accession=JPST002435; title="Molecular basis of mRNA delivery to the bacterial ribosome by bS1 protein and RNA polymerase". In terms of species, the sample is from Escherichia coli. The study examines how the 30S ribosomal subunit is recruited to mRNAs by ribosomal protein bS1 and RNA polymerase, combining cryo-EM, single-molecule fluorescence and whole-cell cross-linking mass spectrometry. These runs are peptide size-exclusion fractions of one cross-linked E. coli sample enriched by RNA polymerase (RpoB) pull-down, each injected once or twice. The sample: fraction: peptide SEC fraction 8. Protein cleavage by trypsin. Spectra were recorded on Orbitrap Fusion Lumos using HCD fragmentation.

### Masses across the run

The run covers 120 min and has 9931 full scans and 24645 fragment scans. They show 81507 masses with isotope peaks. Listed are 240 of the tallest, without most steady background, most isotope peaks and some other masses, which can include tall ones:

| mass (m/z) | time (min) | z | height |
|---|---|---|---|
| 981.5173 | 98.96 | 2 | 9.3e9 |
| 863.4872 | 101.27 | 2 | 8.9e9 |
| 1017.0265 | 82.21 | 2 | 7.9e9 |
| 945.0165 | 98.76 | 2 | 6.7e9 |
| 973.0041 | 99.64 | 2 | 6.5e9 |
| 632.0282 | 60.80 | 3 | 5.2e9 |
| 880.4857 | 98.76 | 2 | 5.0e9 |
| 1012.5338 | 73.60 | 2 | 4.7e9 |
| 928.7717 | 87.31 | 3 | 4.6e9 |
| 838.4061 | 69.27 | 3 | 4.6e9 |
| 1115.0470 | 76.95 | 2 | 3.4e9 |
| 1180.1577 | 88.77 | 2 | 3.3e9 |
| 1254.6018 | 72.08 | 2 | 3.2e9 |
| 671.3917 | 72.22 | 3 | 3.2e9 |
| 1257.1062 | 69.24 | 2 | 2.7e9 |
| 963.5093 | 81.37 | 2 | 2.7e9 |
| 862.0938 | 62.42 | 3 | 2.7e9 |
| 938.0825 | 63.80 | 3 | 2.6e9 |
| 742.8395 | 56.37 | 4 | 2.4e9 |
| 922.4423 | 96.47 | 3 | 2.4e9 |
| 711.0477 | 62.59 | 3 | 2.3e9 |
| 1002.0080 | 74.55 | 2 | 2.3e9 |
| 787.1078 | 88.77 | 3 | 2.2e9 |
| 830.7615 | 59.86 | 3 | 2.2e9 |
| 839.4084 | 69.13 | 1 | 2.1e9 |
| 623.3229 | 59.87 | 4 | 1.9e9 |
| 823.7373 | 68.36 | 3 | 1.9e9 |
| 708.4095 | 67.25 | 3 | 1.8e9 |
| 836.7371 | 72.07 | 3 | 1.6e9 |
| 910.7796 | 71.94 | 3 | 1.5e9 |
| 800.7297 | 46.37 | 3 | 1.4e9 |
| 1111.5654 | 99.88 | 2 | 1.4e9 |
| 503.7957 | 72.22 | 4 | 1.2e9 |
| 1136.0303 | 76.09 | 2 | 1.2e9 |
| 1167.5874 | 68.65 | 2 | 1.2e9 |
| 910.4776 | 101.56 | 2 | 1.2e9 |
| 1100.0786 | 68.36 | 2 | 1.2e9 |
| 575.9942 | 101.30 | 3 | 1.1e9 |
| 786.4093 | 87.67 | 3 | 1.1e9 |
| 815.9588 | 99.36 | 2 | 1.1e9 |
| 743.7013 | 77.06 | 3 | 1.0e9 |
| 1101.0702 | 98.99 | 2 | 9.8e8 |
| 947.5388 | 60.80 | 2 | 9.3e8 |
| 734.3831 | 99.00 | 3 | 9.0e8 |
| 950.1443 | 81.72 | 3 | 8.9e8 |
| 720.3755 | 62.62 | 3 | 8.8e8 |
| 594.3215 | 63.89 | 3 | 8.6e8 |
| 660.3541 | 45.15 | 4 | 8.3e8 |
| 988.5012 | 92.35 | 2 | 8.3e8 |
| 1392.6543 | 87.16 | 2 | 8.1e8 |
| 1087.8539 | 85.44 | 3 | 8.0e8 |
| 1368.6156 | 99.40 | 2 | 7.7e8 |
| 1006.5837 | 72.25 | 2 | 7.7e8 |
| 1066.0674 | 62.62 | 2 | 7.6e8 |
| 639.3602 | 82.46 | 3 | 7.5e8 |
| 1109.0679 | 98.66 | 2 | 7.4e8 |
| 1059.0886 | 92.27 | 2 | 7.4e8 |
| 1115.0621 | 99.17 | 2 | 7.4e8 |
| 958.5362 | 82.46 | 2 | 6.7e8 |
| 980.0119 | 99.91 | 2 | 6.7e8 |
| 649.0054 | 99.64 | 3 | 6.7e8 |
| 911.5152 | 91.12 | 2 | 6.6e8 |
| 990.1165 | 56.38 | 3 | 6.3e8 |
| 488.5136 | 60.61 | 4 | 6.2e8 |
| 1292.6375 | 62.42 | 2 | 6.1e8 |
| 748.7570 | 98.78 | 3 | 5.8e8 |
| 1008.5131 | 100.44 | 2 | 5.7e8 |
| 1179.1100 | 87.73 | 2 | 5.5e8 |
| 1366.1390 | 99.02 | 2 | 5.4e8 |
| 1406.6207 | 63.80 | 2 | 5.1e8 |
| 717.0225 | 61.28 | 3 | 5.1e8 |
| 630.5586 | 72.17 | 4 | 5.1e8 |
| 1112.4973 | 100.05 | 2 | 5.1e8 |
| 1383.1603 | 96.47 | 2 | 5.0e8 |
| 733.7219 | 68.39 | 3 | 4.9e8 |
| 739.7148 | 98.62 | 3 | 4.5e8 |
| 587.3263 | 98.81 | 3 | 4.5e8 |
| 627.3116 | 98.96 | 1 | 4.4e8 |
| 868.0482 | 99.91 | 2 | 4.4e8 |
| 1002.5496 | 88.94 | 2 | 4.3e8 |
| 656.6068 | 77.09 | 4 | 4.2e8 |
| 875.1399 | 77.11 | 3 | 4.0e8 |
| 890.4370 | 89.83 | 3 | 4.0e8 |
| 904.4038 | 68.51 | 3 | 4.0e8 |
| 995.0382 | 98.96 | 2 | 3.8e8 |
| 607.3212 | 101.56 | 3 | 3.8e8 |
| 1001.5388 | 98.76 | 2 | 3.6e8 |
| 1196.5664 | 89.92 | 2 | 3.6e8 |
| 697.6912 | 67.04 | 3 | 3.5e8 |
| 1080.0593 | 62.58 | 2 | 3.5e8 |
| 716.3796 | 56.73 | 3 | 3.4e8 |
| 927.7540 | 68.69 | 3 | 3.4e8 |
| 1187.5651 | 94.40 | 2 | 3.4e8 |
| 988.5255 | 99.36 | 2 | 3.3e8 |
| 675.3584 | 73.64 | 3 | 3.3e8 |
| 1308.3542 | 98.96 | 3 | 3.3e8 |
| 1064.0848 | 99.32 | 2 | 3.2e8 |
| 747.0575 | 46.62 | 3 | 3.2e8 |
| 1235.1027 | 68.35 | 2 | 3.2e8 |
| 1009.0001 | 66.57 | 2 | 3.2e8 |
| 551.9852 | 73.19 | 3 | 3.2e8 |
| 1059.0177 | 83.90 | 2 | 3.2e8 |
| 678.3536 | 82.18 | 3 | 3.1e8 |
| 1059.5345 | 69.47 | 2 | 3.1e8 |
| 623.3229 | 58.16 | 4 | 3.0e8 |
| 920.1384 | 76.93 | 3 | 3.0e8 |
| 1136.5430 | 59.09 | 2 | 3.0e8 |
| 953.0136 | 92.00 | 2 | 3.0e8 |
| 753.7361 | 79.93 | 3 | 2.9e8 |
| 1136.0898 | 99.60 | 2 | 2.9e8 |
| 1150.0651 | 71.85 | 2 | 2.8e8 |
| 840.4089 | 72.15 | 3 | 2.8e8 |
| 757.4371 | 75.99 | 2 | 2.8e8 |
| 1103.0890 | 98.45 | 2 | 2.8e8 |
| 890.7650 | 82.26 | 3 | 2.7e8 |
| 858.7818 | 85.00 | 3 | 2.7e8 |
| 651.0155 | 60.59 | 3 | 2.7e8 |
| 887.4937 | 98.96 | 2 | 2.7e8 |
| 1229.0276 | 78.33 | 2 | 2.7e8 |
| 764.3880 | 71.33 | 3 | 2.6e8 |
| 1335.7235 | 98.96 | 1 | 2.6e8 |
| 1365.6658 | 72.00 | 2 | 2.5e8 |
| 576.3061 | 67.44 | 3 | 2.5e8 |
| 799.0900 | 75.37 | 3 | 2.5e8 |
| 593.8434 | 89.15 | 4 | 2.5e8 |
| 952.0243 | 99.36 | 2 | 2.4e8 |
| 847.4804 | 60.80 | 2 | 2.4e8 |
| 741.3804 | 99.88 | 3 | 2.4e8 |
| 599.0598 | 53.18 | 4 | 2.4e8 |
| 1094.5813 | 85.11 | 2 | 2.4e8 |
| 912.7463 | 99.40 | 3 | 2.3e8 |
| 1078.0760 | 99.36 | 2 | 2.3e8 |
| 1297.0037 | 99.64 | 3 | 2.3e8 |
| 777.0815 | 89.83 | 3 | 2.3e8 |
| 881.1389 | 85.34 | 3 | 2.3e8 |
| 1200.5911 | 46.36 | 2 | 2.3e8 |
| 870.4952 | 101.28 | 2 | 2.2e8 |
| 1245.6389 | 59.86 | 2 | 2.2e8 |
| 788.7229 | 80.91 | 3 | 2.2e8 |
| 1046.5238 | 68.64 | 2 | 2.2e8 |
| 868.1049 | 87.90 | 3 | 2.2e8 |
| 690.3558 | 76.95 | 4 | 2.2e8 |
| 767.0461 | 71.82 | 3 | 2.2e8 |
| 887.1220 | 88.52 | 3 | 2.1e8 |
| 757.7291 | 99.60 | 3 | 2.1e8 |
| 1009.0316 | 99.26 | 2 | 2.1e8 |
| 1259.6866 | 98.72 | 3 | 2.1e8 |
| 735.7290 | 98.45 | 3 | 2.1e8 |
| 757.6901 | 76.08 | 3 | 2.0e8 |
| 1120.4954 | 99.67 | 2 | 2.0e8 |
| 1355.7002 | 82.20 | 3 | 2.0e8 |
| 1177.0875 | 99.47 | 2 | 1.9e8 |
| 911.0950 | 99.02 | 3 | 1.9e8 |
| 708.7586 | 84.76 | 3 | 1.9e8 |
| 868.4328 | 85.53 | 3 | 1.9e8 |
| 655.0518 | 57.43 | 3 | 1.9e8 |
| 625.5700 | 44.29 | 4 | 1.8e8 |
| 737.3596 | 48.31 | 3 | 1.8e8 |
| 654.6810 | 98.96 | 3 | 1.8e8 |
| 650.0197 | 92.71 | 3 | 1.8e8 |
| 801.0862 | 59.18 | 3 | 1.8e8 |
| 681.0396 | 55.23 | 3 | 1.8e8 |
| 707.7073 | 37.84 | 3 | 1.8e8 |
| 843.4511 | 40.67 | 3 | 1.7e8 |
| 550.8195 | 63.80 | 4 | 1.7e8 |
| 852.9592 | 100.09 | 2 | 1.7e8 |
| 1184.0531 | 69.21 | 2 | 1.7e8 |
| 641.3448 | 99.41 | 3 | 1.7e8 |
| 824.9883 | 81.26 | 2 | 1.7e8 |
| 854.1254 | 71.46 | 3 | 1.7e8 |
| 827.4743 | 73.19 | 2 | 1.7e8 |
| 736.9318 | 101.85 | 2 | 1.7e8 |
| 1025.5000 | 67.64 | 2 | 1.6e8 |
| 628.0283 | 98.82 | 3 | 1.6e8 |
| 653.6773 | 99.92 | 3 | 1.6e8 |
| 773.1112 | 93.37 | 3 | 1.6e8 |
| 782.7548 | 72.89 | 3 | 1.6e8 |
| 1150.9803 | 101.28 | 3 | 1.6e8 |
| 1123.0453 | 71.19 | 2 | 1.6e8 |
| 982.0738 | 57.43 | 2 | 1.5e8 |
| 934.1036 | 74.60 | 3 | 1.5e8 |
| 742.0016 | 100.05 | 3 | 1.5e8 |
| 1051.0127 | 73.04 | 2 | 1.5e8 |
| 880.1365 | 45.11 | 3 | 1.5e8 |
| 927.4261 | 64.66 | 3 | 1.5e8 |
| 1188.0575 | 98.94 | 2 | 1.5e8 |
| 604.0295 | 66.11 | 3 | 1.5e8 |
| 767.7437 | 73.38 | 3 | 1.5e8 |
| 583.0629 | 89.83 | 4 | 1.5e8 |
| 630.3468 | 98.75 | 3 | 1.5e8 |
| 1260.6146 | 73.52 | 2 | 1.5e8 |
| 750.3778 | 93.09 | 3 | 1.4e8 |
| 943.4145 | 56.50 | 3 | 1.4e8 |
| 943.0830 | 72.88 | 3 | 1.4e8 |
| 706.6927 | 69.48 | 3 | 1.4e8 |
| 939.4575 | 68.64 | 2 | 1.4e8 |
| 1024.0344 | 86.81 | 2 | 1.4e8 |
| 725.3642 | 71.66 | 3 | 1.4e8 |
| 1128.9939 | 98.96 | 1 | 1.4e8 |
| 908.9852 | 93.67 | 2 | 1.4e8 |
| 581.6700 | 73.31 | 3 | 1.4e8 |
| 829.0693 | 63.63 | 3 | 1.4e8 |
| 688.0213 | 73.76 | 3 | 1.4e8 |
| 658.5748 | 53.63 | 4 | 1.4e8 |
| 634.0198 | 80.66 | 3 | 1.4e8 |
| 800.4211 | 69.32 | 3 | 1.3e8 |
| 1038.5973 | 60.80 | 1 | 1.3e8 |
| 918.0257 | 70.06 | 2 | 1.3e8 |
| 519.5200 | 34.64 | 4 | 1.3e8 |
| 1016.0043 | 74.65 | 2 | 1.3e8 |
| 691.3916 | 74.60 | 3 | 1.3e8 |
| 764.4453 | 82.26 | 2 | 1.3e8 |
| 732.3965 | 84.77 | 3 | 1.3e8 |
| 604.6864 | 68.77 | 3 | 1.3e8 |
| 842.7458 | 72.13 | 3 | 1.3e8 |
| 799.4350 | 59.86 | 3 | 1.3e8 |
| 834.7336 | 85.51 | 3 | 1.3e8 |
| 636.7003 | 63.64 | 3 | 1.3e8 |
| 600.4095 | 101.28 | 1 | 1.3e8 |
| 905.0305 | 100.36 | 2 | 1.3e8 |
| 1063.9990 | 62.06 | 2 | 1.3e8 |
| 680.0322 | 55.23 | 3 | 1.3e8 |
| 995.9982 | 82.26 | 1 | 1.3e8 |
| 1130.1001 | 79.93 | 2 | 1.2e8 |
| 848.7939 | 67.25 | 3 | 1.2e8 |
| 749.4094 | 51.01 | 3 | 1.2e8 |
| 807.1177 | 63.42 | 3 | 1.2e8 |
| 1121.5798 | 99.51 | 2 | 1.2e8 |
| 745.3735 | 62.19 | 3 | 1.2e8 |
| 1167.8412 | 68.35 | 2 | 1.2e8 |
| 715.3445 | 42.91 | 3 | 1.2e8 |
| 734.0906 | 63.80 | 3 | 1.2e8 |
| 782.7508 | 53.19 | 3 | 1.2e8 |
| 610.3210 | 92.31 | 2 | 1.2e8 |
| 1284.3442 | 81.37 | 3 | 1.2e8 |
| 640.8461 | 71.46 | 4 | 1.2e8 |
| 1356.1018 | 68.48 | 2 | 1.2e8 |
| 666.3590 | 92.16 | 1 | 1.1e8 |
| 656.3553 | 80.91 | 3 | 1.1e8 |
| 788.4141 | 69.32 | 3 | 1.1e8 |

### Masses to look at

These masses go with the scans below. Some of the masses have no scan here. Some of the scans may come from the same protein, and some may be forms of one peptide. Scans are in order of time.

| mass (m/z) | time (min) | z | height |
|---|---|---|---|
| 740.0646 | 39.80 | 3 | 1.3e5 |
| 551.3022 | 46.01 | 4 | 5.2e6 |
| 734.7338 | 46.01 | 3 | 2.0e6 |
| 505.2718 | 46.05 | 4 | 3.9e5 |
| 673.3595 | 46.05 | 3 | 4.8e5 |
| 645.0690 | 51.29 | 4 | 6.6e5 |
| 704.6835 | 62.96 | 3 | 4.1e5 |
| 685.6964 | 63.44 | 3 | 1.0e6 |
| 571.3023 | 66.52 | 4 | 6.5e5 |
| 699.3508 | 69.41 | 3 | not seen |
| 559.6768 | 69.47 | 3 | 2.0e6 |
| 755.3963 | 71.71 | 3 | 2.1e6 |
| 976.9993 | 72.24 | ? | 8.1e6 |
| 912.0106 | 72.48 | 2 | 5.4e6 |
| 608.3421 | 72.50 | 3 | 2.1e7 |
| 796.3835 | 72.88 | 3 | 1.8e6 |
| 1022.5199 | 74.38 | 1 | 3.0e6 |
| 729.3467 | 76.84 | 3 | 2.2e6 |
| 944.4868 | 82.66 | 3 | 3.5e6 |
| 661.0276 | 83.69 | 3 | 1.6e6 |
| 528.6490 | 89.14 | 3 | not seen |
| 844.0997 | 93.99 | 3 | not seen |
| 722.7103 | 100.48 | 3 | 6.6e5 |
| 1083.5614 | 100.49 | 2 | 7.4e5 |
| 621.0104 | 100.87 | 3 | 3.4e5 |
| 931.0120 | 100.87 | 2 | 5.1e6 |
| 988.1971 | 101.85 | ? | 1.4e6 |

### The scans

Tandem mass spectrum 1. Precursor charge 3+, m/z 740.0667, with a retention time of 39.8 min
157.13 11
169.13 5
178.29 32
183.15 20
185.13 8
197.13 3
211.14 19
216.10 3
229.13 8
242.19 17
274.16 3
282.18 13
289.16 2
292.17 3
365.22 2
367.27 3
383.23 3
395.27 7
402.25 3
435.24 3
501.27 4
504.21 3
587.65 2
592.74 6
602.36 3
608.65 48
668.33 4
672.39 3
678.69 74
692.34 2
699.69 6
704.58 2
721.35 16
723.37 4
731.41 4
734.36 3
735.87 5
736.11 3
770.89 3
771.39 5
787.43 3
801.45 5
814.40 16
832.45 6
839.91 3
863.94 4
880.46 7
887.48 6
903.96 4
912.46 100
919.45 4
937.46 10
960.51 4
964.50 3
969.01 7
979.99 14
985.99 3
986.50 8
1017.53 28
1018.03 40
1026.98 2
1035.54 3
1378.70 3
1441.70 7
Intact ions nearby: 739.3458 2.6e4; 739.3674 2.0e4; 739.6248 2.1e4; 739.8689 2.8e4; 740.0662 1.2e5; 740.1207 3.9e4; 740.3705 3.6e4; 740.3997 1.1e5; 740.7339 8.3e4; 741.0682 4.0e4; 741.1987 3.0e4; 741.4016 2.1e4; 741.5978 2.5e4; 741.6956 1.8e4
Assigned peaks: 501.27 = y5; 960.51 = y9; 1441.70 = y13; 721.35 = y13 2+; 770.89 = y14 2+ +V; 814.40 = y15 2+ +S; 863.94 = y16 2+ +V; 912.46 = y17 2+ +P; 969.01 = y18 2+ +L; 1017.53 = y19 2+ +P; 678.69 = y19 3+; 185.13 = b2 +AL; 282.18 = b3 +P; 395.27 = b4 +L; 880.46 = y17-CH4SO 2+; 157.13 = a2; 367.27 = a4; 383.23 = int(PVSV); 1018.03 = y19 2+ isotope
Suggested sequence: ALPLPVSVPSHC[+57.0215]ALM[+15.9949]KPAADK - 0.90
Protein: Malonyl CoA-acyl carrier protein transacylase (fabD, P0AAI9)

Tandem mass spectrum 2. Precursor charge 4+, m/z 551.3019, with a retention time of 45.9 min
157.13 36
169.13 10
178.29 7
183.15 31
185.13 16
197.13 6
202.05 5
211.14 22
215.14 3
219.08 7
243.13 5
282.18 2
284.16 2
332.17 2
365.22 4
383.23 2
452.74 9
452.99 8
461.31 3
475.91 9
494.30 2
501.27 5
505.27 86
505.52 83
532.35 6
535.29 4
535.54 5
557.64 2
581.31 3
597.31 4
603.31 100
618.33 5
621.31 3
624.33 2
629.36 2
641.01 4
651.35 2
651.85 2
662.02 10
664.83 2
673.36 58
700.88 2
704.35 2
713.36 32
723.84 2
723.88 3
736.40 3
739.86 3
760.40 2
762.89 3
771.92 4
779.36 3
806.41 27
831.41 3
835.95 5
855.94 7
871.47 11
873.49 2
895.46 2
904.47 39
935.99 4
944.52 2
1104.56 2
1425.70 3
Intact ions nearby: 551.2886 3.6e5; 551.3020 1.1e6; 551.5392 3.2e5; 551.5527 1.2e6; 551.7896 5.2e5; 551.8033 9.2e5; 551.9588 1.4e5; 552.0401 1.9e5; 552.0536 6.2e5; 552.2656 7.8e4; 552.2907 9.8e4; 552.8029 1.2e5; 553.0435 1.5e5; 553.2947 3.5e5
Compared with scan 1, the neutral mass is about 16.00 Da lighter. Recurring here: that scan's b2, b3 and y5. Shifted by that mass, divided by the ion's charge: scan 1's y9 to 944.52, y13 to 1425.70, y13 2+ to 713.36, y14 2+ to 762.89, y15 2+ to 806.41.
Assigned peaks: 501.27 = y5; 629.36 = y6 +K; 760.40 = y7 +M; 873.49 = y8 +L; 944.52 = y9 +A; 1104.56 = y10 +C[+57.0215]; 621.31 = y11 2+ +H; 664.83 = y12 2+ +S; 1425.70 = y13 +P; 713.36 = y13 2+; 475.91 = y13 3+; 762.89 = y14 2+ +V; 806.41 = y15 2+ +S; 855.94 = y16 2+ +V; 904.47 = y17 2+ +P; 603.31 = y17 3+; 641.01 = y18 3+ +L; 673.36 = y19 3+ +P; 505.27 = y19 4+; 185.13 = b2 +AL; 282.18 = b3 +P; 704.35 = y13-H2O 2+; 895.46 = y17-H2O 2+; 157.13 = a2; 169.13 = int(PV-CO); 183.15 = int(LP-CO); 197.13 = int(PV); 211.14 = int(LP); 284.16 = int(PVS); 383.23 = int(PVSV); 494.30 = int(PLPVS); 505.52 = y19 4+ isotope
Suggested sequence: ALPLPVSVPSHC[+57.0215]ALMKPAADK - 0.99
Protein: Malonyl CoA-acyl carrier protein transacylase (fabD, P0AAI9)

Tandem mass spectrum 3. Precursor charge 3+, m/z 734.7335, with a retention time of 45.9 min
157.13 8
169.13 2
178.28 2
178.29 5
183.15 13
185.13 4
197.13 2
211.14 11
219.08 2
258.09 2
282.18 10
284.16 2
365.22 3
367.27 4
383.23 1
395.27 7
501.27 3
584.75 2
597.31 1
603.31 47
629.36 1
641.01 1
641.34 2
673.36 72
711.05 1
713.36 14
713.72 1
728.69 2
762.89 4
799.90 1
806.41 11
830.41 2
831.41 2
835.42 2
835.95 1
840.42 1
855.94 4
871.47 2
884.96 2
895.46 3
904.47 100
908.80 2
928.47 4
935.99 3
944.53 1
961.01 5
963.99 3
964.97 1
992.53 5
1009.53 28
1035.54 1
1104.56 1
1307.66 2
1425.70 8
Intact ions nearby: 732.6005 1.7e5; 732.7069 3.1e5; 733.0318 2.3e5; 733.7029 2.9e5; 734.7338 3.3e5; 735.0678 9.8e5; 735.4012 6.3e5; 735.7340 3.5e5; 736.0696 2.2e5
Same neutral mass as scan 2, at another charge and at about the same time. Shared peaks include that scan's y13, y13 2+, y14 2+, y15 2+, y16 2+, y17 2+, y18 3+ and y19 3+.
Assigned peaks: 501.27 = y5; 629.36 = y6 +K; 944.53 = y9 +ALM; 1104.56 = y10 +C[+57.0215]; 1425.70 = y13 +PSH; 713.36 = y13 2+; 762.89 = y14 2+ +V; 806.41 = y15 2+ +S; 855.94 = y16 2+ +V; 904.47 = y17 2+ +P; 961.01 = y18 2+ +L; 641.01 = y18 3+; 1009.53 = y19 2+ +P; 673.36 = y19 3+; 711.05 = y20 3+ +L; 185.13 = b2 +AL; 282.18 = b3 +P; 395.27 = b4 +L; 895.46 = y17-H2O 2+; 157.13 = a2; 367.27 = a4; 169.13 = int(PV-CO); 183.15 = int(LP-CO); 197.13 = int(PV); 211.14 = int(LP); 284.16 = int(PVS); 383.23 = int(PVSV); 641.34 = y18 3+ isotope
Suggested sequence: ALPLPVSVPSHC[+57.0215]ALMKPAADK - 0.99
Protein: Malonyl CoA-acyl carrier protein transacylase (fabD, P0AAI9)

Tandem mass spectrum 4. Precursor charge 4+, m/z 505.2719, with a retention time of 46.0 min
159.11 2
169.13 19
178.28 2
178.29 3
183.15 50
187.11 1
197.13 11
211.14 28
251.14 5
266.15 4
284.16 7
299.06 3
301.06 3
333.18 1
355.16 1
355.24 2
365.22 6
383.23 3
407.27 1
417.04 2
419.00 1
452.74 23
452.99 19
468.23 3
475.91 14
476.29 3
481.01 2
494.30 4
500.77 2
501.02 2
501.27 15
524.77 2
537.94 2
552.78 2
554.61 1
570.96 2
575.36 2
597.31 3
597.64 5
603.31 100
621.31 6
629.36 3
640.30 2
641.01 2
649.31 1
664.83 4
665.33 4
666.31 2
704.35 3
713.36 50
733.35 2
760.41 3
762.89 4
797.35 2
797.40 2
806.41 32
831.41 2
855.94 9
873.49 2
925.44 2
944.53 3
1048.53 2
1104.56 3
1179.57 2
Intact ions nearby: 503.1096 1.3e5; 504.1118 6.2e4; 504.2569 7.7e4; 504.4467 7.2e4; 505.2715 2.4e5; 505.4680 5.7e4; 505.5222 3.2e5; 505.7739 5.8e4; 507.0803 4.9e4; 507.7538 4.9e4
Against scan 2, this peptide measures about 184.12 Da lighter. Recurring here: scan 2's y12 2+, y13 2+, y13 3+, y14 2+, y15 2+, y16 2+, y17 3+ and y18 3+.
Assigned peaks: 333.18 = y3 +ADK; 501.27 = y5 +PA; 251.14 = y5 2+; 629.36 = y6 +K; 760.41 = y7 +M; 873.49 = y8 +L; 944.53 = y9 +A; 1104.56 = y10 +C[+57.0215]; 552.78 = y10 2+; 621.31 = y11 2+ +H; 664.83 = y12 2+ +S; 713.36 = y13 2+ +P; 475.91 = y13 3+; 762.89 = y14 2+ +V; 806.41 = y15 2+ +S; 537.94 = y15 3+; 855.94 = y16 2+ +V; 570.96 = y16 3+; 603.31 = y17 3+ +P; 452.74 = y17 4+; 641.01 = y18 3+ +L; 481.01 = y18 4+; 211.14 = b2 +PL; 407.27 = b4 +PV; 494.30 = b5 +S; 704.35 = y13-H2O 2+; 797.40 = y15-H2O 2+; 476.29 = b5-H2O; 575.36 = b6-H2O; 183.15 = a2; 500.77 = precursor-H2O 4+; 501.02 = precursor-NH3 4+; 159.11 = int(VS-CO); 169.13 = int(PV-CO); 187.11 = int(VS); 197.13 = int(PV); 266.15 = int(PVS-H2O); 284.16 = int(PVS); 355.16 = int(PAAD); 383.23 = int(PVSV); 666.31 = int(PSHC[+57.0215]AL); 452.99 = y17 4+ isotope; 665.33 = y12 2+ isotope
Suggested sequence: PLPVSVPSHC[+57.0215]ALMKPAADK - 0.99
Protein: Malonyl CoA-acyl carrier protein transacylase (fabD, P0AAI9)

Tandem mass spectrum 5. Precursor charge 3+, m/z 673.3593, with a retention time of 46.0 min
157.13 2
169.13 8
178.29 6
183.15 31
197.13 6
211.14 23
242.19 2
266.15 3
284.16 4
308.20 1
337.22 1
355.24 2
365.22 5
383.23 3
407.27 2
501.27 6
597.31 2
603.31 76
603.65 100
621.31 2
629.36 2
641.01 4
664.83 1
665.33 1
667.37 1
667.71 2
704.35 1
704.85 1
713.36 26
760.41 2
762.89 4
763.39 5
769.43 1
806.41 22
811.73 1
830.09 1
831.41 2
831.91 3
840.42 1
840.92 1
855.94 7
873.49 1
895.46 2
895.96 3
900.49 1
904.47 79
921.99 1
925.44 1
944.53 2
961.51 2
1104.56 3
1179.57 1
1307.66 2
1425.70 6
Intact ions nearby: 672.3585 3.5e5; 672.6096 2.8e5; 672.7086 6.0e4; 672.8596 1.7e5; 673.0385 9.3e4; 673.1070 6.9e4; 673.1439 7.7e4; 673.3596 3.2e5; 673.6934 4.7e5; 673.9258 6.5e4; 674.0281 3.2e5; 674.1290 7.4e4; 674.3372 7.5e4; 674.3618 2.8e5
Same neutral mass as scan 4, in a different charge state and at about the same time. Shared peaks include that scan's y11 2+, y12 2+, y13 2+, y14 2+, y15 2+, y16 2+, y17 3+ and y18 3+.
Assigned peaks: 501.27 = y5; 629.36 = y6 +K; 760.41 = y7 +M; 873.49 = y8 +L; 944.53 = y9 +A; 1104.56 = y10 +C[+57.0215]; 621.31 = y11 2+ +H; 664.83 = y12 2+ +S; 1425.70 = y13 +P; 713.36 = y13 2+; 762.89 = y14 2+ +V; 806.41 = y15 2+ +S; 855.94 = y16 2+ +V; 904.47 = y17 2+ +P; 603.31 = y17 3+; 641.01 = y18 3+ +L; 211.14 = b2 +PL; 308.20 = b3 +P; 407.27 = b4 +V; 704.35 = y13-H2O 2+; 895.46 = y17-H2O 2+; 183.15 = a2; 169.13 = int(PV-CO); 197.13 = int(PV); 266.15 = int(PVS-H2O); 284.16 = int(PVS); 383.23 = int(PVSV); 603.65 = y17 3+ isotope; 665.33 = y12 2+ isotope; 704.85 = y13-H2O 2+ isotope; 763.39 = y14 2+ isotope; 895.96 = y17-H2O 2+ isotope
Suggested sequence: PLPVSVPSHC[+57.0215]ALMKPAADK - 0.99
Protein: Malonyl CoA-acyl carrier protein transacylase (fabD, P0AAI9)

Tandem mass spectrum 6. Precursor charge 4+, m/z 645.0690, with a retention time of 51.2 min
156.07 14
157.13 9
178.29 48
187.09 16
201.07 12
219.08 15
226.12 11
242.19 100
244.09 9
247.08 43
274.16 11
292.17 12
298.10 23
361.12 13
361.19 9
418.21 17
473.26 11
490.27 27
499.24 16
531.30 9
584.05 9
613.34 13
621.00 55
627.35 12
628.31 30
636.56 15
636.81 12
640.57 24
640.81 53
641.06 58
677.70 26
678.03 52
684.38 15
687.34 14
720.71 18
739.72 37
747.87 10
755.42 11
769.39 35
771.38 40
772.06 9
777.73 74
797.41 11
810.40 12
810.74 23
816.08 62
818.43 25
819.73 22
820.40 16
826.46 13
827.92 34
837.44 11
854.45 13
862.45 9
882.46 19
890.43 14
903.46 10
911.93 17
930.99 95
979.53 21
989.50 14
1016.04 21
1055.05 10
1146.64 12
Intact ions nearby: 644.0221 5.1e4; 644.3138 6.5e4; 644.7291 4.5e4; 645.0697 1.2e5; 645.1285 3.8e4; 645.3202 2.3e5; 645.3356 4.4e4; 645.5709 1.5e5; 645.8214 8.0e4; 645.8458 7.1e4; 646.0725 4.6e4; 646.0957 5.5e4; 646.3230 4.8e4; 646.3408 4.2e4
Assigned peaks: 769.39 = y7; 979.53 = y9 +PI; 490.27 = y9 2+; 818.43 = y14 2+; 930.99 = y16 2+ +PQ; 621.00 = y16 3+; 1016.04 = y18 2+ +GL; 677.70 = y18 3+; 720.71 = y19 3+ +E; 739.72 = y20 3+ +G; 777.73 = y21 3+ +N; 816.08 = y22 3+ +D; 247.08 = b2 +MD; 361.12 = b3 +N; 219.08 = a2; 640.57 = precursor-H2O 4+; 640.81 = precursor-NH3 4+; 226.12 = int(PQ); 242.19 = int(IK); 244.09 = int(GEG); 641.06 = precursor-NH3 4+ isotope; 678.03 = y18 3+ isotope
Suggested sequence: MDNGEGLPQYIKDHPIYYAGPAK - 0.90
Protein: Fumarate hydratase class I, aerobic (fumA, P0AC33)

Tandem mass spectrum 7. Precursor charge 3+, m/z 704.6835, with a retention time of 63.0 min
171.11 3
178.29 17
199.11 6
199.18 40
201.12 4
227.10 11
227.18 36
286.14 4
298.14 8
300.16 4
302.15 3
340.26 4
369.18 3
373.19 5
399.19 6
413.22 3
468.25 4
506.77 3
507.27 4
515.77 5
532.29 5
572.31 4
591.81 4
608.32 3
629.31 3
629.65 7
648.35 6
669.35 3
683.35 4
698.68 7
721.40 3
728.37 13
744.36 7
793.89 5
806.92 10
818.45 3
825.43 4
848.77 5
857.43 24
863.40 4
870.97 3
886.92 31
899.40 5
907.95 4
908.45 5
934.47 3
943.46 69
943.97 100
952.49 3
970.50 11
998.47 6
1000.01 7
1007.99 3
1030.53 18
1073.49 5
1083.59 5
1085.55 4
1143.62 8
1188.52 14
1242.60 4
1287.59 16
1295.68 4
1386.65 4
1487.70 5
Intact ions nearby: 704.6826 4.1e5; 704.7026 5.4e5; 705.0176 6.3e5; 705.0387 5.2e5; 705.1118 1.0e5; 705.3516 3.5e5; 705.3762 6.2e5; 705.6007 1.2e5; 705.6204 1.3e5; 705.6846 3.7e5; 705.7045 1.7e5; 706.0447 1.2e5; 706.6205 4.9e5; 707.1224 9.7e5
Assigned peaks: 532.29 = y4; 669.35 = y5 +H; 899.40 = y7 +DD; 998.47 = y8 +V; 1242.60 = y10 +MI; 857.43 = y14 2+; 907.95 = y15 2+ +T; 943.46 = y16 2+ +A; 629.31 = y16 3+; 1007.99 = y17 2+ +E; 227.10 = b2 +PE; 298.14 = b3 +A; 399.19 = b4 +T; 825.43 = y14-CH4SO 2+; 934.47 = y16-H2O 2+; 199.11 = a2; 683.35 = precursor-CH4SO 3+; 698.68 = precursor-H2O 3+; 373.19 = int(PFQ); 629.65 = y16 3+ isotope; 908.45 = y15 2+ isotope; 943.97 = y16 2+ isotope
Suggested sequence: PEATPFQVMIVDDHPLM[+15.9949]R - 0.99
Protein: Nitrate/nitrite response regulator protein NarP (narP, P31802)
Likely also present: ILIGEVTVVDESEPFAHEK, charge 3, m/z 704.70; its peaks: 227.18 = b2; 340.26 = b3; 413.22 = y3; 728.37 = y6; 1073.49 = y9; 1188.52 = y10; 1287.59 = y11; 1386.65 = y12; 1487.70 = y13

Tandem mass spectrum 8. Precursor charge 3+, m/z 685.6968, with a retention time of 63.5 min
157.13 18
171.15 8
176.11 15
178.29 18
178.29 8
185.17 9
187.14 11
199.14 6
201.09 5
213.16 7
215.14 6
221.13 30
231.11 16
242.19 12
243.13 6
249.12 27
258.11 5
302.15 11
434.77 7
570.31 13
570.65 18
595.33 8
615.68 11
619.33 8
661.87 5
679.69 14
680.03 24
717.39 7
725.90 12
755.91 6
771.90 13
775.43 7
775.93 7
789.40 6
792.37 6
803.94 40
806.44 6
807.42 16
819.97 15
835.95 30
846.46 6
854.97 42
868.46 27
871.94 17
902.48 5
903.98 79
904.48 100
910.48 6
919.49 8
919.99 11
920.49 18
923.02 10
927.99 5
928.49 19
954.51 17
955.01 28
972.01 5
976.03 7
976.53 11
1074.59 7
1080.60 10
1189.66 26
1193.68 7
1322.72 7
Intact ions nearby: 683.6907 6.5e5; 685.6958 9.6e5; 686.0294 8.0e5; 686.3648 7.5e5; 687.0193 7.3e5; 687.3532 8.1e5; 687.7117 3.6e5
Assigned peaks: nothing assigned
Suggested sequence: unknown

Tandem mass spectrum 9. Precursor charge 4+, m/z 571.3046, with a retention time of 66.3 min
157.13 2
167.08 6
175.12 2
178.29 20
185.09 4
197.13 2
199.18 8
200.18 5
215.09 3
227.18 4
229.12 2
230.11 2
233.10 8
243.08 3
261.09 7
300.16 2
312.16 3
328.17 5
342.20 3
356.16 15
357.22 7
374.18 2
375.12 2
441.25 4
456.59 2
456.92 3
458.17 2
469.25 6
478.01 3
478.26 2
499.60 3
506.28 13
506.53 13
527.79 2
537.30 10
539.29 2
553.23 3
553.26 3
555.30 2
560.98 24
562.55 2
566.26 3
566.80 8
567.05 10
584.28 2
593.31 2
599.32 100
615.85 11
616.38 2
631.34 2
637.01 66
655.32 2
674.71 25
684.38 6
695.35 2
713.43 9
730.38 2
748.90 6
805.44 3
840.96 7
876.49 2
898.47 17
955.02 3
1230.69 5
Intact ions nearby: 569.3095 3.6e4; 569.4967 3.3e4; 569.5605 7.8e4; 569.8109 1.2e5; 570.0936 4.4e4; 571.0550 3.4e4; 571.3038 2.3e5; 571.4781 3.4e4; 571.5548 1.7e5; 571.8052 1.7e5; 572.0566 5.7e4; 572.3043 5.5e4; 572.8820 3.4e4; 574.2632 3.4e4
Assigned peaks: 175.12 = y1 +R; 616.38 = y5; 713.43 = y6 +P; 357.22 = y6 2+; 876.49 = y7 +Y; 1230.69 = y10 +PEK; 615.85 = y10 2+; 684.38 = y11 2+ +H; 456.59 = y11 3+; 748.90 = y12 2+ +E; 499.60 = y12 3+; 805.44 = y13 2+ +I; 537.30 = y13 3+; 840.96 = y14 2+ +A; 560.98 = y14 3+; 898.47 = y15 2+ +D; 599.32 = y15 3+; 955.02 = y16 2+ +L; 637.01 = y16 3+; 478.01 = y16 4+; 674.71 = y17 3+ +L; 506.28 = y17 4+; 261.09 = b2 +EM; 374.18 = b3 +L; 243.08 = b2-H2O; 356.16 = b3-H2O; 469.25 = b4-H2O; 584.28 = b5-H2O; 655.32 = b6-H2O; 233.10 = a2; 566.80 = precursor-H2O 4+; 567.05 = precursor-NH3 4+; 199.18 = int(LL-CO); 227.18 = int(LL); 229.12 = int(LD); 300.16 = int(LDA); 342.20 = int(LLD); 456.92 = y11 3+ isotope; 478.26 = y16 4+ isotope; 506.53 = y17 4+ isotope
Suggested sequence: EMLLDAIEHPEKYPNLTIR - 0.99
Protein: PFL-like enzyme TdcE (tdcE, P42632)

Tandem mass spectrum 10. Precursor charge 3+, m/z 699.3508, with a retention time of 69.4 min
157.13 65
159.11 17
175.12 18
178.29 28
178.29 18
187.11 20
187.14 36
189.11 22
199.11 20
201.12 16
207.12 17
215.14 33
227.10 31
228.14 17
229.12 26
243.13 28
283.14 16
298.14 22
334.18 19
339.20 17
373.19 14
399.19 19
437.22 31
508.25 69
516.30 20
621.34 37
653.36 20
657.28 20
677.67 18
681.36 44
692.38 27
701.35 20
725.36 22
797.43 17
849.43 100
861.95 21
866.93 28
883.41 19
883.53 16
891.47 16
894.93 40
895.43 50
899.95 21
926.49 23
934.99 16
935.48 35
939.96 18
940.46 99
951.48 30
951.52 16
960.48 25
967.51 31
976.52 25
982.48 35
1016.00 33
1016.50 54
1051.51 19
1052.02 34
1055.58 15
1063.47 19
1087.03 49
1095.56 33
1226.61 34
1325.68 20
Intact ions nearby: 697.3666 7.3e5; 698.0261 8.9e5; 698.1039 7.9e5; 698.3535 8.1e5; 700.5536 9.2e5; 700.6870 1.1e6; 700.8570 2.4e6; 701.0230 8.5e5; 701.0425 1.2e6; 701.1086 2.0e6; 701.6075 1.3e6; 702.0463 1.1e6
Relative to scan 7, the neutral mass is about 16.00 Da lighter. Shared peaks include that scan's b2, b3 and b4. Shifted by that mass: scan 7's y4 to 516.30, y5 to 653.36, y7 to 883.41, y8 to 982.48, y10 to 1226.61.
Assigned peaks: 175.12 = y1 +R; 516.30 = y4 +PLM; 653.36 = y5 +H; 883.41 = y7 +DD; 982.48 = y8 +V; 1095.56 = y9 +I; 1226.61 = y10 +M; 1325.68 = y11 +V; 849.43 = y14 2+ +PFQ; 899.95 = y15 2+ +T; 935.48 = y16 2+ +A; 227.10 = b2 +PE; 298.14 = b3 +A; 399.19 = b4 +T; 199.11 = a2; 373.19 = int(PFQ)
Suggested sequence: PEATPFQVMIVDDHPLMR - 0.99
Protein: Nitrate/nitrite response regulator protein NarP (narP, P31802)

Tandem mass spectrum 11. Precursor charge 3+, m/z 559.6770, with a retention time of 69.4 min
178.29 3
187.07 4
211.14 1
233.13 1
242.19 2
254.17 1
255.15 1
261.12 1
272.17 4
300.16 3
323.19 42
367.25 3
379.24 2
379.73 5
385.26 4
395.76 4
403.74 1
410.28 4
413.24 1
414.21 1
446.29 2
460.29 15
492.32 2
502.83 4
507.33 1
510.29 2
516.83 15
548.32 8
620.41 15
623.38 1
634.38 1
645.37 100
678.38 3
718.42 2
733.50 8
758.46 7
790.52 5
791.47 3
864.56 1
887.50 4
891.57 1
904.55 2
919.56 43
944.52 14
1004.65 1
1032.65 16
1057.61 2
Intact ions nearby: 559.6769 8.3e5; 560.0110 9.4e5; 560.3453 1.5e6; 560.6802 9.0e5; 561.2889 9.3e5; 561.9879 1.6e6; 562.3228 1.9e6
Assigned peaks: 272.17 = y2 +PR; 385.26 = y3 +L; 548.32 = y4 +Y; 645.37 = y5 +P; 323.19 = y5 2+; 758.46 = y6 +L; 379.73 = y6 2+; 887.50 = y7 +E; 944.52 = y8 +G; 1057.61 = y9 +I; 634.38 = y11 2+ +PL; 718.42 = y13 2+ +PA; 242.19 = b2 +KL; 410.28 = b4 +PA; 507.33 = b5 +P; 254.17 = b5 2+; 620.41 = b6 +L; 733.50 = b7 +I; 367.25 = b7 2+; 790.52 = b8 +G; 395.76 = b8 2+; 919.56 = b9 +E; 460.29 = b9 2+; 1032.65 = b10 +L; 516.83 = b10 2+; 255.15 = y2-NH3; 891.57 = a9; 1004.65 = a10; 187.07 = int(GE); 211.14 = int(LP); 233.13 = int(PY-CO); 261.12 = int(PY); 300.16 = int(IGE); 379.24 = int(LPAP); 413.24 = int(LIGE); 492.32 = int(PAPLI); 510.29 = int(PLIGE); 623.38 = int(PLIGEL)
Suggested sequence: KLPAPLIGELPYLPR - 0.99
Protein: ATP-dependent dethiobiotin synthetase BioD 2 (bioD2, P0A6F0)

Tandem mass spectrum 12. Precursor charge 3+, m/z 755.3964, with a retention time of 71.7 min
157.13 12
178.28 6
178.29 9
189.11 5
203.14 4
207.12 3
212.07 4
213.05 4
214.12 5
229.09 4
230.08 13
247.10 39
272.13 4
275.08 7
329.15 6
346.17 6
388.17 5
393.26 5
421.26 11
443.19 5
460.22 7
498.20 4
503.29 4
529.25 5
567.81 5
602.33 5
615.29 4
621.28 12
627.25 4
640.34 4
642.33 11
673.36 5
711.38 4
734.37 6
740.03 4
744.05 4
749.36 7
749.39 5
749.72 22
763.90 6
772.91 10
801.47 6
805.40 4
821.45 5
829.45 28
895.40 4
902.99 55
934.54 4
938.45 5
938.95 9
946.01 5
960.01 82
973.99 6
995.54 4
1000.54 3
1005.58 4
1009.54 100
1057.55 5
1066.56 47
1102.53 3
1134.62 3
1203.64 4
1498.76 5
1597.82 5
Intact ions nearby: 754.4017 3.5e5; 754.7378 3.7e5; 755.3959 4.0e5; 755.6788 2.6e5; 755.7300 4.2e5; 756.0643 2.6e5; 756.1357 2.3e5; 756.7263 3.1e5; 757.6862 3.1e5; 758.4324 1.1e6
Assigned peaks: 247.10 = y2 +NN; 346.17 = y3 +V; 460.22 = y4 +N; 421.26 = b4; 821.45 = b8; 934.54 = b9 +L; 1005.58 = b10 +A; 503.29 = b10 2+; 1134.62 = b11 +E; 567.81 = b11 2+; 772.91 = b15 2+; 829.45 = b16 2+ +L; 902.99 = b17 2+ +F; 960.01 = b18 2+ +N; 1009.54 = b19 2+ +V; 1066.56 = b20 2+ +N; 229.09 = y2-H2O; 230.08 = y2-NH3; 329.15 = y3-NH3; 443.19 = y4-NH3; 1203.64 = b12-H2O; 602.33 = b12-H2O 2+; 763.90 = b15-H2O 2+; 1000.54 = b19-H2O 2+; 1057.55 = b20-H2O 2+; 393.26 = a4; 749.39 = precursor-H2O 3+; 749.72 = precursor-NH3 3+; 214.12 = int(NV)
Suggested sequence: LIGHPTTTLAESVSHLFNVNN - 0.99
Protein: Quinone oxidoreductase 2 (qorB, P39315)

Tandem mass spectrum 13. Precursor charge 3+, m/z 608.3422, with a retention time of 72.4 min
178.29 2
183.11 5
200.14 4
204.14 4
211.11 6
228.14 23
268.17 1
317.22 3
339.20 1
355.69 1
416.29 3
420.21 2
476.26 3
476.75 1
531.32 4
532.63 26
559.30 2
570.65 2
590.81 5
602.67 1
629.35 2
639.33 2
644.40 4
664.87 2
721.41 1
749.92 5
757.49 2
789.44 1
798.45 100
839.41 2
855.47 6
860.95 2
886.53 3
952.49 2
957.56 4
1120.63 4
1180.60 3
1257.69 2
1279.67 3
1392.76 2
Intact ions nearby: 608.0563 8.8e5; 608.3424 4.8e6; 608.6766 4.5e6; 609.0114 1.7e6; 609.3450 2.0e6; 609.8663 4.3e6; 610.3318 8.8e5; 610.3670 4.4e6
Assigned peaks: 204.14 = y2 +GK; 317.22 = y3 +L; 416.29 = y4 +V; 531.32 = y5 +D; 644.40 = y6 +I; 757.49 = y7 +I; 886.53 = y8 +E; 957.56 = y9 +A; 1120.63 = y10 +Y; 1257.69 = y11 +H; 629.35 = y11 2+; 664.87 = y12 2+ +A; 721.41 = y13 2+ +L; 749.92 = y14 2+ +G; 798.45 = y15 2+ +P; 532.63 = y15 3+; 855.47 = y16 2+ +N; 570.65 = y16 3+; 228.14 = b2 +IN; 789.44 = y15-H2O 2+; 211.11 = b2-NH3; 200.14 = a2; 602.67 = precursor-NH3 3+; 268.17 = int(PGL); 339.20 = int(PGLA); 476.26 = int(PGLAH); 639.33 = int(PGLAHY)
Suggested sequence: INPGLAHYAEIIDVLGK - 0.99
Protein: ATP-dependent dethiobiotin synthetase BioD 2 (bioD2, P0A6F0)

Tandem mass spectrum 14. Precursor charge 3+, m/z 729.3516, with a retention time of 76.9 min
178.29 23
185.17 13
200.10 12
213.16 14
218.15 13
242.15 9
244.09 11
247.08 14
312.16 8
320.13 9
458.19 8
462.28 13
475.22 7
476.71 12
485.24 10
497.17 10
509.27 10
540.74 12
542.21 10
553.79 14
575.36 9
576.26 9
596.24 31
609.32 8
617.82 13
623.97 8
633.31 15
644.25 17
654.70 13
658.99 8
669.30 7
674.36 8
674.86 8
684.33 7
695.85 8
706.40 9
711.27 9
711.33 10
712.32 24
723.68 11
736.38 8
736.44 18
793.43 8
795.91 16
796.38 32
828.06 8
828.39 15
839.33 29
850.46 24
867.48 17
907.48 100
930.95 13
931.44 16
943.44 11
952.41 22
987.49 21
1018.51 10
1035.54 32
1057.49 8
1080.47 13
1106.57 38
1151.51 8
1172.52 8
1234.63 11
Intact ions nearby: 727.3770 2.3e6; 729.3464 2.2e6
Assigned peaks: 218.15 = y2 +AK; 462.28 = y4 +ML; 575.36 = y5 +I; 706.40 = y6 +M; 793.43 = y7 +S; 850.46 = y8 +G; 907.48 = y9 +G; 1035.54 = y10 +Q; 1106.57 = y11 +A; 553.79 = y11 2+; 1234.63 = y12 +Q; 617.82 = y12 2+; 674.36 = y13 2+ +L; 795.91 = y15 2+ +DQ; 247.08 = b2 +MD; 497.17 = b4 +SY; 596.24 = b5 +V; 711.27 = b6 +D; 839.33 = b7 +Q; 952.41 = b8 +L; 1080.47 = b9 +Q; 1151.51 = b10 +A; 1018.51 = y10-NH3; 509.27 = y10-H2O 2+; 723.68 = precursor-NH3 3+; 200.10 = int(QA); 242.15 = int(QL); 244.09 = int(DQ); 485.24 = int(DQLQ); 674.86 = y13 2+ isotope
Suggested sequence: MDSYVDQLQAQGGSMIMLAK - 0.99
Protein: Fumarate hydratase class I, aerobic (fumA, P0AC33)

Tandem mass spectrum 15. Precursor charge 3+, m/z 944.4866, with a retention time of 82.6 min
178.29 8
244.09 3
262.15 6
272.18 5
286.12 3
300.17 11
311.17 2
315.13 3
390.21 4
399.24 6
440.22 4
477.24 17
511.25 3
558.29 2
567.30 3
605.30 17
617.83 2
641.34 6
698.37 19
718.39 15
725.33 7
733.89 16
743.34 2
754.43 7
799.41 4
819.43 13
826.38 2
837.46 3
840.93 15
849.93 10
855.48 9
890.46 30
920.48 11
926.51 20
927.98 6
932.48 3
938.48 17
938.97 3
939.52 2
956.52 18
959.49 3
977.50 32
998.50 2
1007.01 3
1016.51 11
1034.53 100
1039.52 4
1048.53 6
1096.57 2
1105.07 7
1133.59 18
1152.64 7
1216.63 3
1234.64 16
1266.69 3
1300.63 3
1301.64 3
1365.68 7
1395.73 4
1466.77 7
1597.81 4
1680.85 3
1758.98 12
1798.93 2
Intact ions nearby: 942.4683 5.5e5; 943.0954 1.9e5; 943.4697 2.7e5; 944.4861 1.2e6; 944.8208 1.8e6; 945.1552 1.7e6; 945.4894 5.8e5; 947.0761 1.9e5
Assigned peaks: 262.15 = y2 +SR; 390.21 = y3 +Q; 477.24 = y4 +S; 605.30 = y5 +Q; 718.39 = y6 +L; 819.43 = y7 +T; 920.48 = y8 +T; 977.50 = y9 +G; 1034.53 = y10 +G; 1133.59 = y11 +V; 567.30 = y11 2+; 1234.64 = y12 +T; 617.83 = y12 2+; 1365.68 = y13 +M; 1039.52 = y20 2+; 300.17 = b2 +WL; 399.24 = b3 +V; 641.34 = b7; 754.43 = b8 +L; 855.48 = b9 +T; 956.52 = b10 +T; 1152.64 = b12 +PV; 1266.69 = b13 +N; 1395.73 = b14 +E; 1466.77 = b15 +A; 1597.81 = b16 +M; 959.49 = y9-H2O; 1016.51 = y10-H2O; 558.29 = y11-H2O 2+; 1216.63 = y12-H2O; 837.46 = b9-H2O; 1680.85 = b17-H2O; 272.18 = a2; 244.09 = int(NE); 311.17 = int(PVN); 315.13 = int(NEA); 440.22 = int(PVNE); 511.25 = int(PVNEA)
Suggested sequence: WLVGGGALTTPVNEAMTVGGTTLQSQSR - 0.98
Protein: Arabinose 5-phosphate isomerase GutQ (gutQ, Q8X4S5)

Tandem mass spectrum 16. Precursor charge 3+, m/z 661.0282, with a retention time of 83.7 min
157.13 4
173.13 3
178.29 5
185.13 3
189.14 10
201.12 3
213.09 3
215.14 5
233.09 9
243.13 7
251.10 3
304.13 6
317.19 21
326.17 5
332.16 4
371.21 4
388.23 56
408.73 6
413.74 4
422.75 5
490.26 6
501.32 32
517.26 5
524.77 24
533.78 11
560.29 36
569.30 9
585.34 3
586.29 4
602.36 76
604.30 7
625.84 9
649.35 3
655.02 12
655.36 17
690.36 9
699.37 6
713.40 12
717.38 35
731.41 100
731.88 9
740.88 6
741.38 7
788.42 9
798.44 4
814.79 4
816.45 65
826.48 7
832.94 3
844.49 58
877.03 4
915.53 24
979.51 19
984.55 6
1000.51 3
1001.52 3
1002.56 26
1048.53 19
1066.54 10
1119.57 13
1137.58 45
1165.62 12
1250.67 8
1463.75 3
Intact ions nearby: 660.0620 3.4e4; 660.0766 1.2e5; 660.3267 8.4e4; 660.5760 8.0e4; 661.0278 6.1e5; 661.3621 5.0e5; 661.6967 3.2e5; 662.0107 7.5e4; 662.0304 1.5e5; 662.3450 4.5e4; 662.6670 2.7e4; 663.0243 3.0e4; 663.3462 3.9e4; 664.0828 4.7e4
Assigned peaks: 1066.54 = b10; 533.78 = b10 2+; 1137.58 = b11 +A; 569.30 = b11 2+; 1250.67 = b12 +I; 625.84 = b12 2+; 1048.53 = b10-H2O; 524.77 = b10-H2O 2+; 1119.57 = b11-H2O; 560.29 = b11-H2O 2+; 655.02 = precursor-H2O 3+; 655.36 = precursor-NH3 3+; 157.13 = int(AI-CO); 173.13 = int(SL-CO); 185.13 = int(AI); 201.12 = int(SL)
Suggested sequence: MIHPGSSLDKAINNTRVK - 0.55
Protein: Toxin B (toxB, A0A0H3JC22), if the peptide is right

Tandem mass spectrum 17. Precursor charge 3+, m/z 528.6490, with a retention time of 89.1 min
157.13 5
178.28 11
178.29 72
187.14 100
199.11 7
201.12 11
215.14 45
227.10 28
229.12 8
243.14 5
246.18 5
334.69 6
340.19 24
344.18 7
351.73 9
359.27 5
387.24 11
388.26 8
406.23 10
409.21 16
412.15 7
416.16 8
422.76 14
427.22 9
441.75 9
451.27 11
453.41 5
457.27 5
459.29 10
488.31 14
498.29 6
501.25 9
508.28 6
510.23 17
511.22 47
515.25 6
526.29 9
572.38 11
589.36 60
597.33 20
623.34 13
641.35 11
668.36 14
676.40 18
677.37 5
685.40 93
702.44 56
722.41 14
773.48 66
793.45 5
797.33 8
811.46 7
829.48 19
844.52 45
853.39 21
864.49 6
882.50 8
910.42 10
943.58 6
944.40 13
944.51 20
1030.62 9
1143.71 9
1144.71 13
Assigned peaks: 246.18 = y2 +VK; 359.27 = y3 +I; 488.31 = y4 +E; 589.36 = y5 +T; 702.44 = y6 +L; 351.73 = y6 2+; 773.48 = y7 +A; 387.24 = y7 2+; 844.52 = y8 +A; 422.76 = y8 2+; 943.58 = y9 +V; 1030.62 = y10 +S; 1143.71 = y11 +L; 685.40 = y13 2+ +PE; 457.27 = y13 3+; 215.14 = b2 +TL; 641.35 = b6; 811.46 = b8 +VA; 882.50 = b9 +A; 676.40 = y13-H2O 2+; 623.34 = b6-H2O; 722.41 = b7-H2O; 793.45 = b8-H2O; 864.49 = b9-H2O; 187.14 = a2; 199.11 = int(PE-CO); 201.12 = int(LS); 227.10 = int(PE); 243.14 = int(EL); 340.19 = int(LPE); 344.18 = int(LTE); 427.22 = int(PELS); 526.29 = int(PELSV); 597.33 = int(PELSVA); 1144.71 = y11 isotope
Suggested sequence: TLPELSVAALTEIVK - 0.99
Protein: Galactose-1-phosphate uridylyltransferase (galT, P09148)

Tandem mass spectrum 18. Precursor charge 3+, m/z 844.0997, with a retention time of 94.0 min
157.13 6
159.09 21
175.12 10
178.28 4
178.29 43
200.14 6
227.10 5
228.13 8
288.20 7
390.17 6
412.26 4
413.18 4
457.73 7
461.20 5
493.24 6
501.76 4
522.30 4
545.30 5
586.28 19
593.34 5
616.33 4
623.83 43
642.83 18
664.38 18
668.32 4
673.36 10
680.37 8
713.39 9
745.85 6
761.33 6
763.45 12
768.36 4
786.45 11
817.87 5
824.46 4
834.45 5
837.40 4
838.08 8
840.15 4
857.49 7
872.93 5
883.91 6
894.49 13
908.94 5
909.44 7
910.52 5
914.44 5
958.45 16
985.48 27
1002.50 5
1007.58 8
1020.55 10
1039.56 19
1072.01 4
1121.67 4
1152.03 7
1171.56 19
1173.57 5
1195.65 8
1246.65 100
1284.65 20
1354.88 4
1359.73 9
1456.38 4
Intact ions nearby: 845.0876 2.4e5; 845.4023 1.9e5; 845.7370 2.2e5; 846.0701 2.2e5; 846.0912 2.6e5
Assigned peaks: 175.12 = y1 +R; 288.20 = y2 +I; 545.30 = y4 +QE; 673.36 = y5 +Q; 786.45 = y6 +I; 857.49 = y7 +A; 1020.55 = y8 +Y; 1246.65 = y10 +PE; 623.83 = y10 2+; 1359.73 = y11 +L; 680.37 = y11 2+; 1002.50 = y17 2+; 228.13 = b2 +QV; 412.26 = b4 +AL; 914.44 = b9; 985.48 = b10 +A; 1171.56 = b11 +W; 1284.65 = b12 +L; 200.14 = a2; 227.10 = int(PE); 390.17 = int(PEY); 461.20 = int(PEYA); 159.09 = immonium W
Suggested sequence: QVALDGC[+57.0215]GIAWLPEYAIQQEIR - 0.98
Protein: HTH domain-truncated transcriptional regulator QseD (qseD, Q8X487) (or a close relative)

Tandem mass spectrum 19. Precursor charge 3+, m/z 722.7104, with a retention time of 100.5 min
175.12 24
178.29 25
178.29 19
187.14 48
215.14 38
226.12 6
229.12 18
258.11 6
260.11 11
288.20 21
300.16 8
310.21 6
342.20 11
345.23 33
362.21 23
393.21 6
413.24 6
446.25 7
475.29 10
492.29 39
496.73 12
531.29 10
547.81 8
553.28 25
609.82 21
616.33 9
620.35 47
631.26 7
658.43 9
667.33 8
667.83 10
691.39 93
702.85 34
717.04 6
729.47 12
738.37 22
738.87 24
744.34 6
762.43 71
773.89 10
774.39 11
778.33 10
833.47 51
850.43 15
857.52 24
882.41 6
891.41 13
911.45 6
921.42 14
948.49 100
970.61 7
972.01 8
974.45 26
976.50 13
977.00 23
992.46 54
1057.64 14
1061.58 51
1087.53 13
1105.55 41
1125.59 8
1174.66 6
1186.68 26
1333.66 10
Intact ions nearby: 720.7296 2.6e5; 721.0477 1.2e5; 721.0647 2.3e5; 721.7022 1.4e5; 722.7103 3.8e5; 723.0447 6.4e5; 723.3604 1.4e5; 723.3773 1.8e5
Assigned peaks: 175.12 = y1 +R; 288.20 = y2 +I; 345.23 = y3 +G; 492.29 = y4 +F; 620.35 = y5 +Q; 691.39 = y6 +A; 762.43 = y7 +A; 833.47 = y8 +A; 948.49 = y9 +D; 1061.58 = y10 +L; 531.29 = y10 2+; 1174.66 = y11 +I; 976.50 = y18 2+; 215.14 = b2 +TL; 362.21 = b3 +F; 475.29 = b4 +I; 921.42 = b8; 992.46 = b9 +A; 1105.55 = b10 +I; 1333.66 = b12 +LD; 974.45 = b9-H2O; 1087.53 = b10-H2O; 187.14 = a2; 717.04 = precursor-NH3 3+; 229.12 = int(ID); 258.11 = int(DAA); 300.16 = int(LDA); 342.20 = int(ILD); 413.24 = int(AILD); 977.00 = y18 2+ isotope
Suggested sequence: TLFIDDSEAILDAAAQFGIR - 0.99
Protein: GMP/IMP nucleotidase YrfG (yrfG, P64636)

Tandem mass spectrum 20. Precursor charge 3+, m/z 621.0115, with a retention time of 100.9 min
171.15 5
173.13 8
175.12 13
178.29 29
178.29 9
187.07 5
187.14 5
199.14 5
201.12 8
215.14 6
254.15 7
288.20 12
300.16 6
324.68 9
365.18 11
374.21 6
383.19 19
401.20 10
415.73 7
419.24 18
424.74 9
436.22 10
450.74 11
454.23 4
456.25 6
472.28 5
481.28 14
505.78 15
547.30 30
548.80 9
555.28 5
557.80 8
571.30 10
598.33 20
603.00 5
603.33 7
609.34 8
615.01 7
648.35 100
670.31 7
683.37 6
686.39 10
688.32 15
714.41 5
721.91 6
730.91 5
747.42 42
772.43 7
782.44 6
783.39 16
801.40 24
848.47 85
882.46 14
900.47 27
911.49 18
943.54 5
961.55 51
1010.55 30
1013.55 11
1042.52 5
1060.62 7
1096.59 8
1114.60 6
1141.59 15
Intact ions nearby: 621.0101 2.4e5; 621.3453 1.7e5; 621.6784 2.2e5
Assigned peaks: 175.12 = y1 +R; 288.20 = y2 +L; 419.24 = y3 +M; 547.30 = y4 +Q; 648.35 = y5 +T; 324.68 = y5 2+; 747.42 = y6 +V; 374.21 = y6 2+; 848.47 = y7 +T; 424.74 = y7 2+; 961.55 = y8 +L; 481.28 = y8 2+; 1060.62 = y9 +V; 730.91 = y13 2+; 187.07 = b2 +EG; 300.16 = b3 +I; 401.20 = b4 +T; 688.32 = b7 +ATD; 801.40 = b8 +L; 900.47 = b9 +V; 1013.55 = b10 +L; 1114.60 = b11 +T; 415.73 = y7-H2O 2+; 943.54 = y8-H2O; 472.28 = y8-H2O 2+; 686.39 = y12-H2O 2+; 721.91 = y13-H2O 2+; 772.43 = y14-H2O 2+; 383.19 = b4-H2O; 454.23 = b5-H2O; 555.28 = b6-H2O; 670.31 = b7-H2O; 783.39 = b8-H2O; 882.46 = b9-H2O; 1096.59 = b11-H2O; 615.01 = precursor-H2O 3+; 173.13 = int(TV-CO); 187.14 = int(IT-CO); 201.12 = int(TV); 215.14 = int(IT)
Suggested sequence: EGITATDLVLTVTQMLR - 0.99
Protein: Aconitate hydratase A (acnA, P25516)

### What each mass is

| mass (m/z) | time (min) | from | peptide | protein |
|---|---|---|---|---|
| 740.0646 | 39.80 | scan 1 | ALPLPVSVPSHC[+57.0215]ALM[+15.9949]KPAADK | fabD |
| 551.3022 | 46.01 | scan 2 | ALPLPVSVPSHC[+57.0215]ALMKPAADK | fabD |
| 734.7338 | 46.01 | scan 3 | ALPLPVSVPSHC[+57.0215]ALMKPAADK | fabD |
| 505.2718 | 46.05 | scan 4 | PLPVSVPSHC[+57.0215]ALMKPAADK | fabD |
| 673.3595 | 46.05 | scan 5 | PLPVSVPSHC[+57.0215]ALMKPAADK | fabD |
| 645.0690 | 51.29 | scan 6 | MDNGEGLPQYIKDHPIYYAGPAK | fumA |
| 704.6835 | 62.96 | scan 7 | PEATPFQVMIVDDHPLM[+15.9949]R | narP |
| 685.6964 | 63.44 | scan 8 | unknown | - |
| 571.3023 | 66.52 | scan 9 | EMLLDAIEHPEKYPNLTIR | tdcE |
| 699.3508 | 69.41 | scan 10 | PEATPFQVMIVDDHPLMR | narP |
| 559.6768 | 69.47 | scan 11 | KLPAPLIGELPYLPR | bioD2 |
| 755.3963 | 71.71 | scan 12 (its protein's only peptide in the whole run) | LIGHPTTTLAESVSHLFNVNN | qorB (rests on one peptide) |
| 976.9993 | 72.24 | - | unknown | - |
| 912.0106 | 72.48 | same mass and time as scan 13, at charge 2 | INPGLAHYAEIIDVLGK | bioD2 |
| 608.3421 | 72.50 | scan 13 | INPGLAHYAEIIDVLGK | bioD2 |
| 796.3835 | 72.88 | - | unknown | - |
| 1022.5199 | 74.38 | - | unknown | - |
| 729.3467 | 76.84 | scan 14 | MDSYVDQLQAQGGSMIMLAK | fumA |
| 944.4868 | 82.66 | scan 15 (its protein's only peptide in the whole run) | WLVGGGALTTPVNEAMTVGGTTLQSQSR | gutQ (rests on one peptide) |
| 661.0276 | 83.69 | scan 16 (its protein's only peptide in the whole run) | MIHPGSSLDKAINNTRVK (uncertain) | toxB, if the peptide is right (rests on one peptide) |
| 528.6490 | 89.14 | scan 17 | TLPELSVAALTEIVK | galT |
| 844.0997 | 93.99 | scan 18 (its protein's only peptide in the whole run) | QVALDGC[+57.0215]GIAWLPEYAIQQEIR | qseD (or a close relative) (rests on one peptide) |
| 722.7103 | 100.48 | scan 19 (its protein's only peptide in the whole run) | TLFIDDSEAILDAAAQFGIR | yrfG (rests on one peptide) |
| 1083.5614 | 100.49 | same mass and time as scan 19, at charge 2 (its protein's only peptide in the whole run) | TLFIDDSEAILDAAAQFGIR | yrfG (rests on one peptide) |
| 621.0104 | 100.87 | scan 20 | EGITATDLVLTVTQMLR | acnA |
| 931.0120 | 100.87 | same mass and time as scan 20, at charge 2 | EGITATDLVLTVTQMLR | acnA |
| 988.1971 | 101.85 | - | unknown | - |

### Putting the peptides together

- Scans 1, 2, 3, 4 and 5: 2 peptides of Malonyl CoA-acyl carrier protein transacylase (fabD, P0AAI9). These scans cover residues 191-211 of its 309 residues.
- Scans 6 and 14: 2 peptides of Fumarate hydratase class I, aerobic (fumA, P0AC33). These scans cover residues 404-426 and 444-463 of its 548 residues.
- Scans 11 and 13: 2 peptides of ATP-dependent dethiobiotin synthetase BioD 2 (bioD2, P0A6F0). These scans cover residues 174-205 of its 231 residues.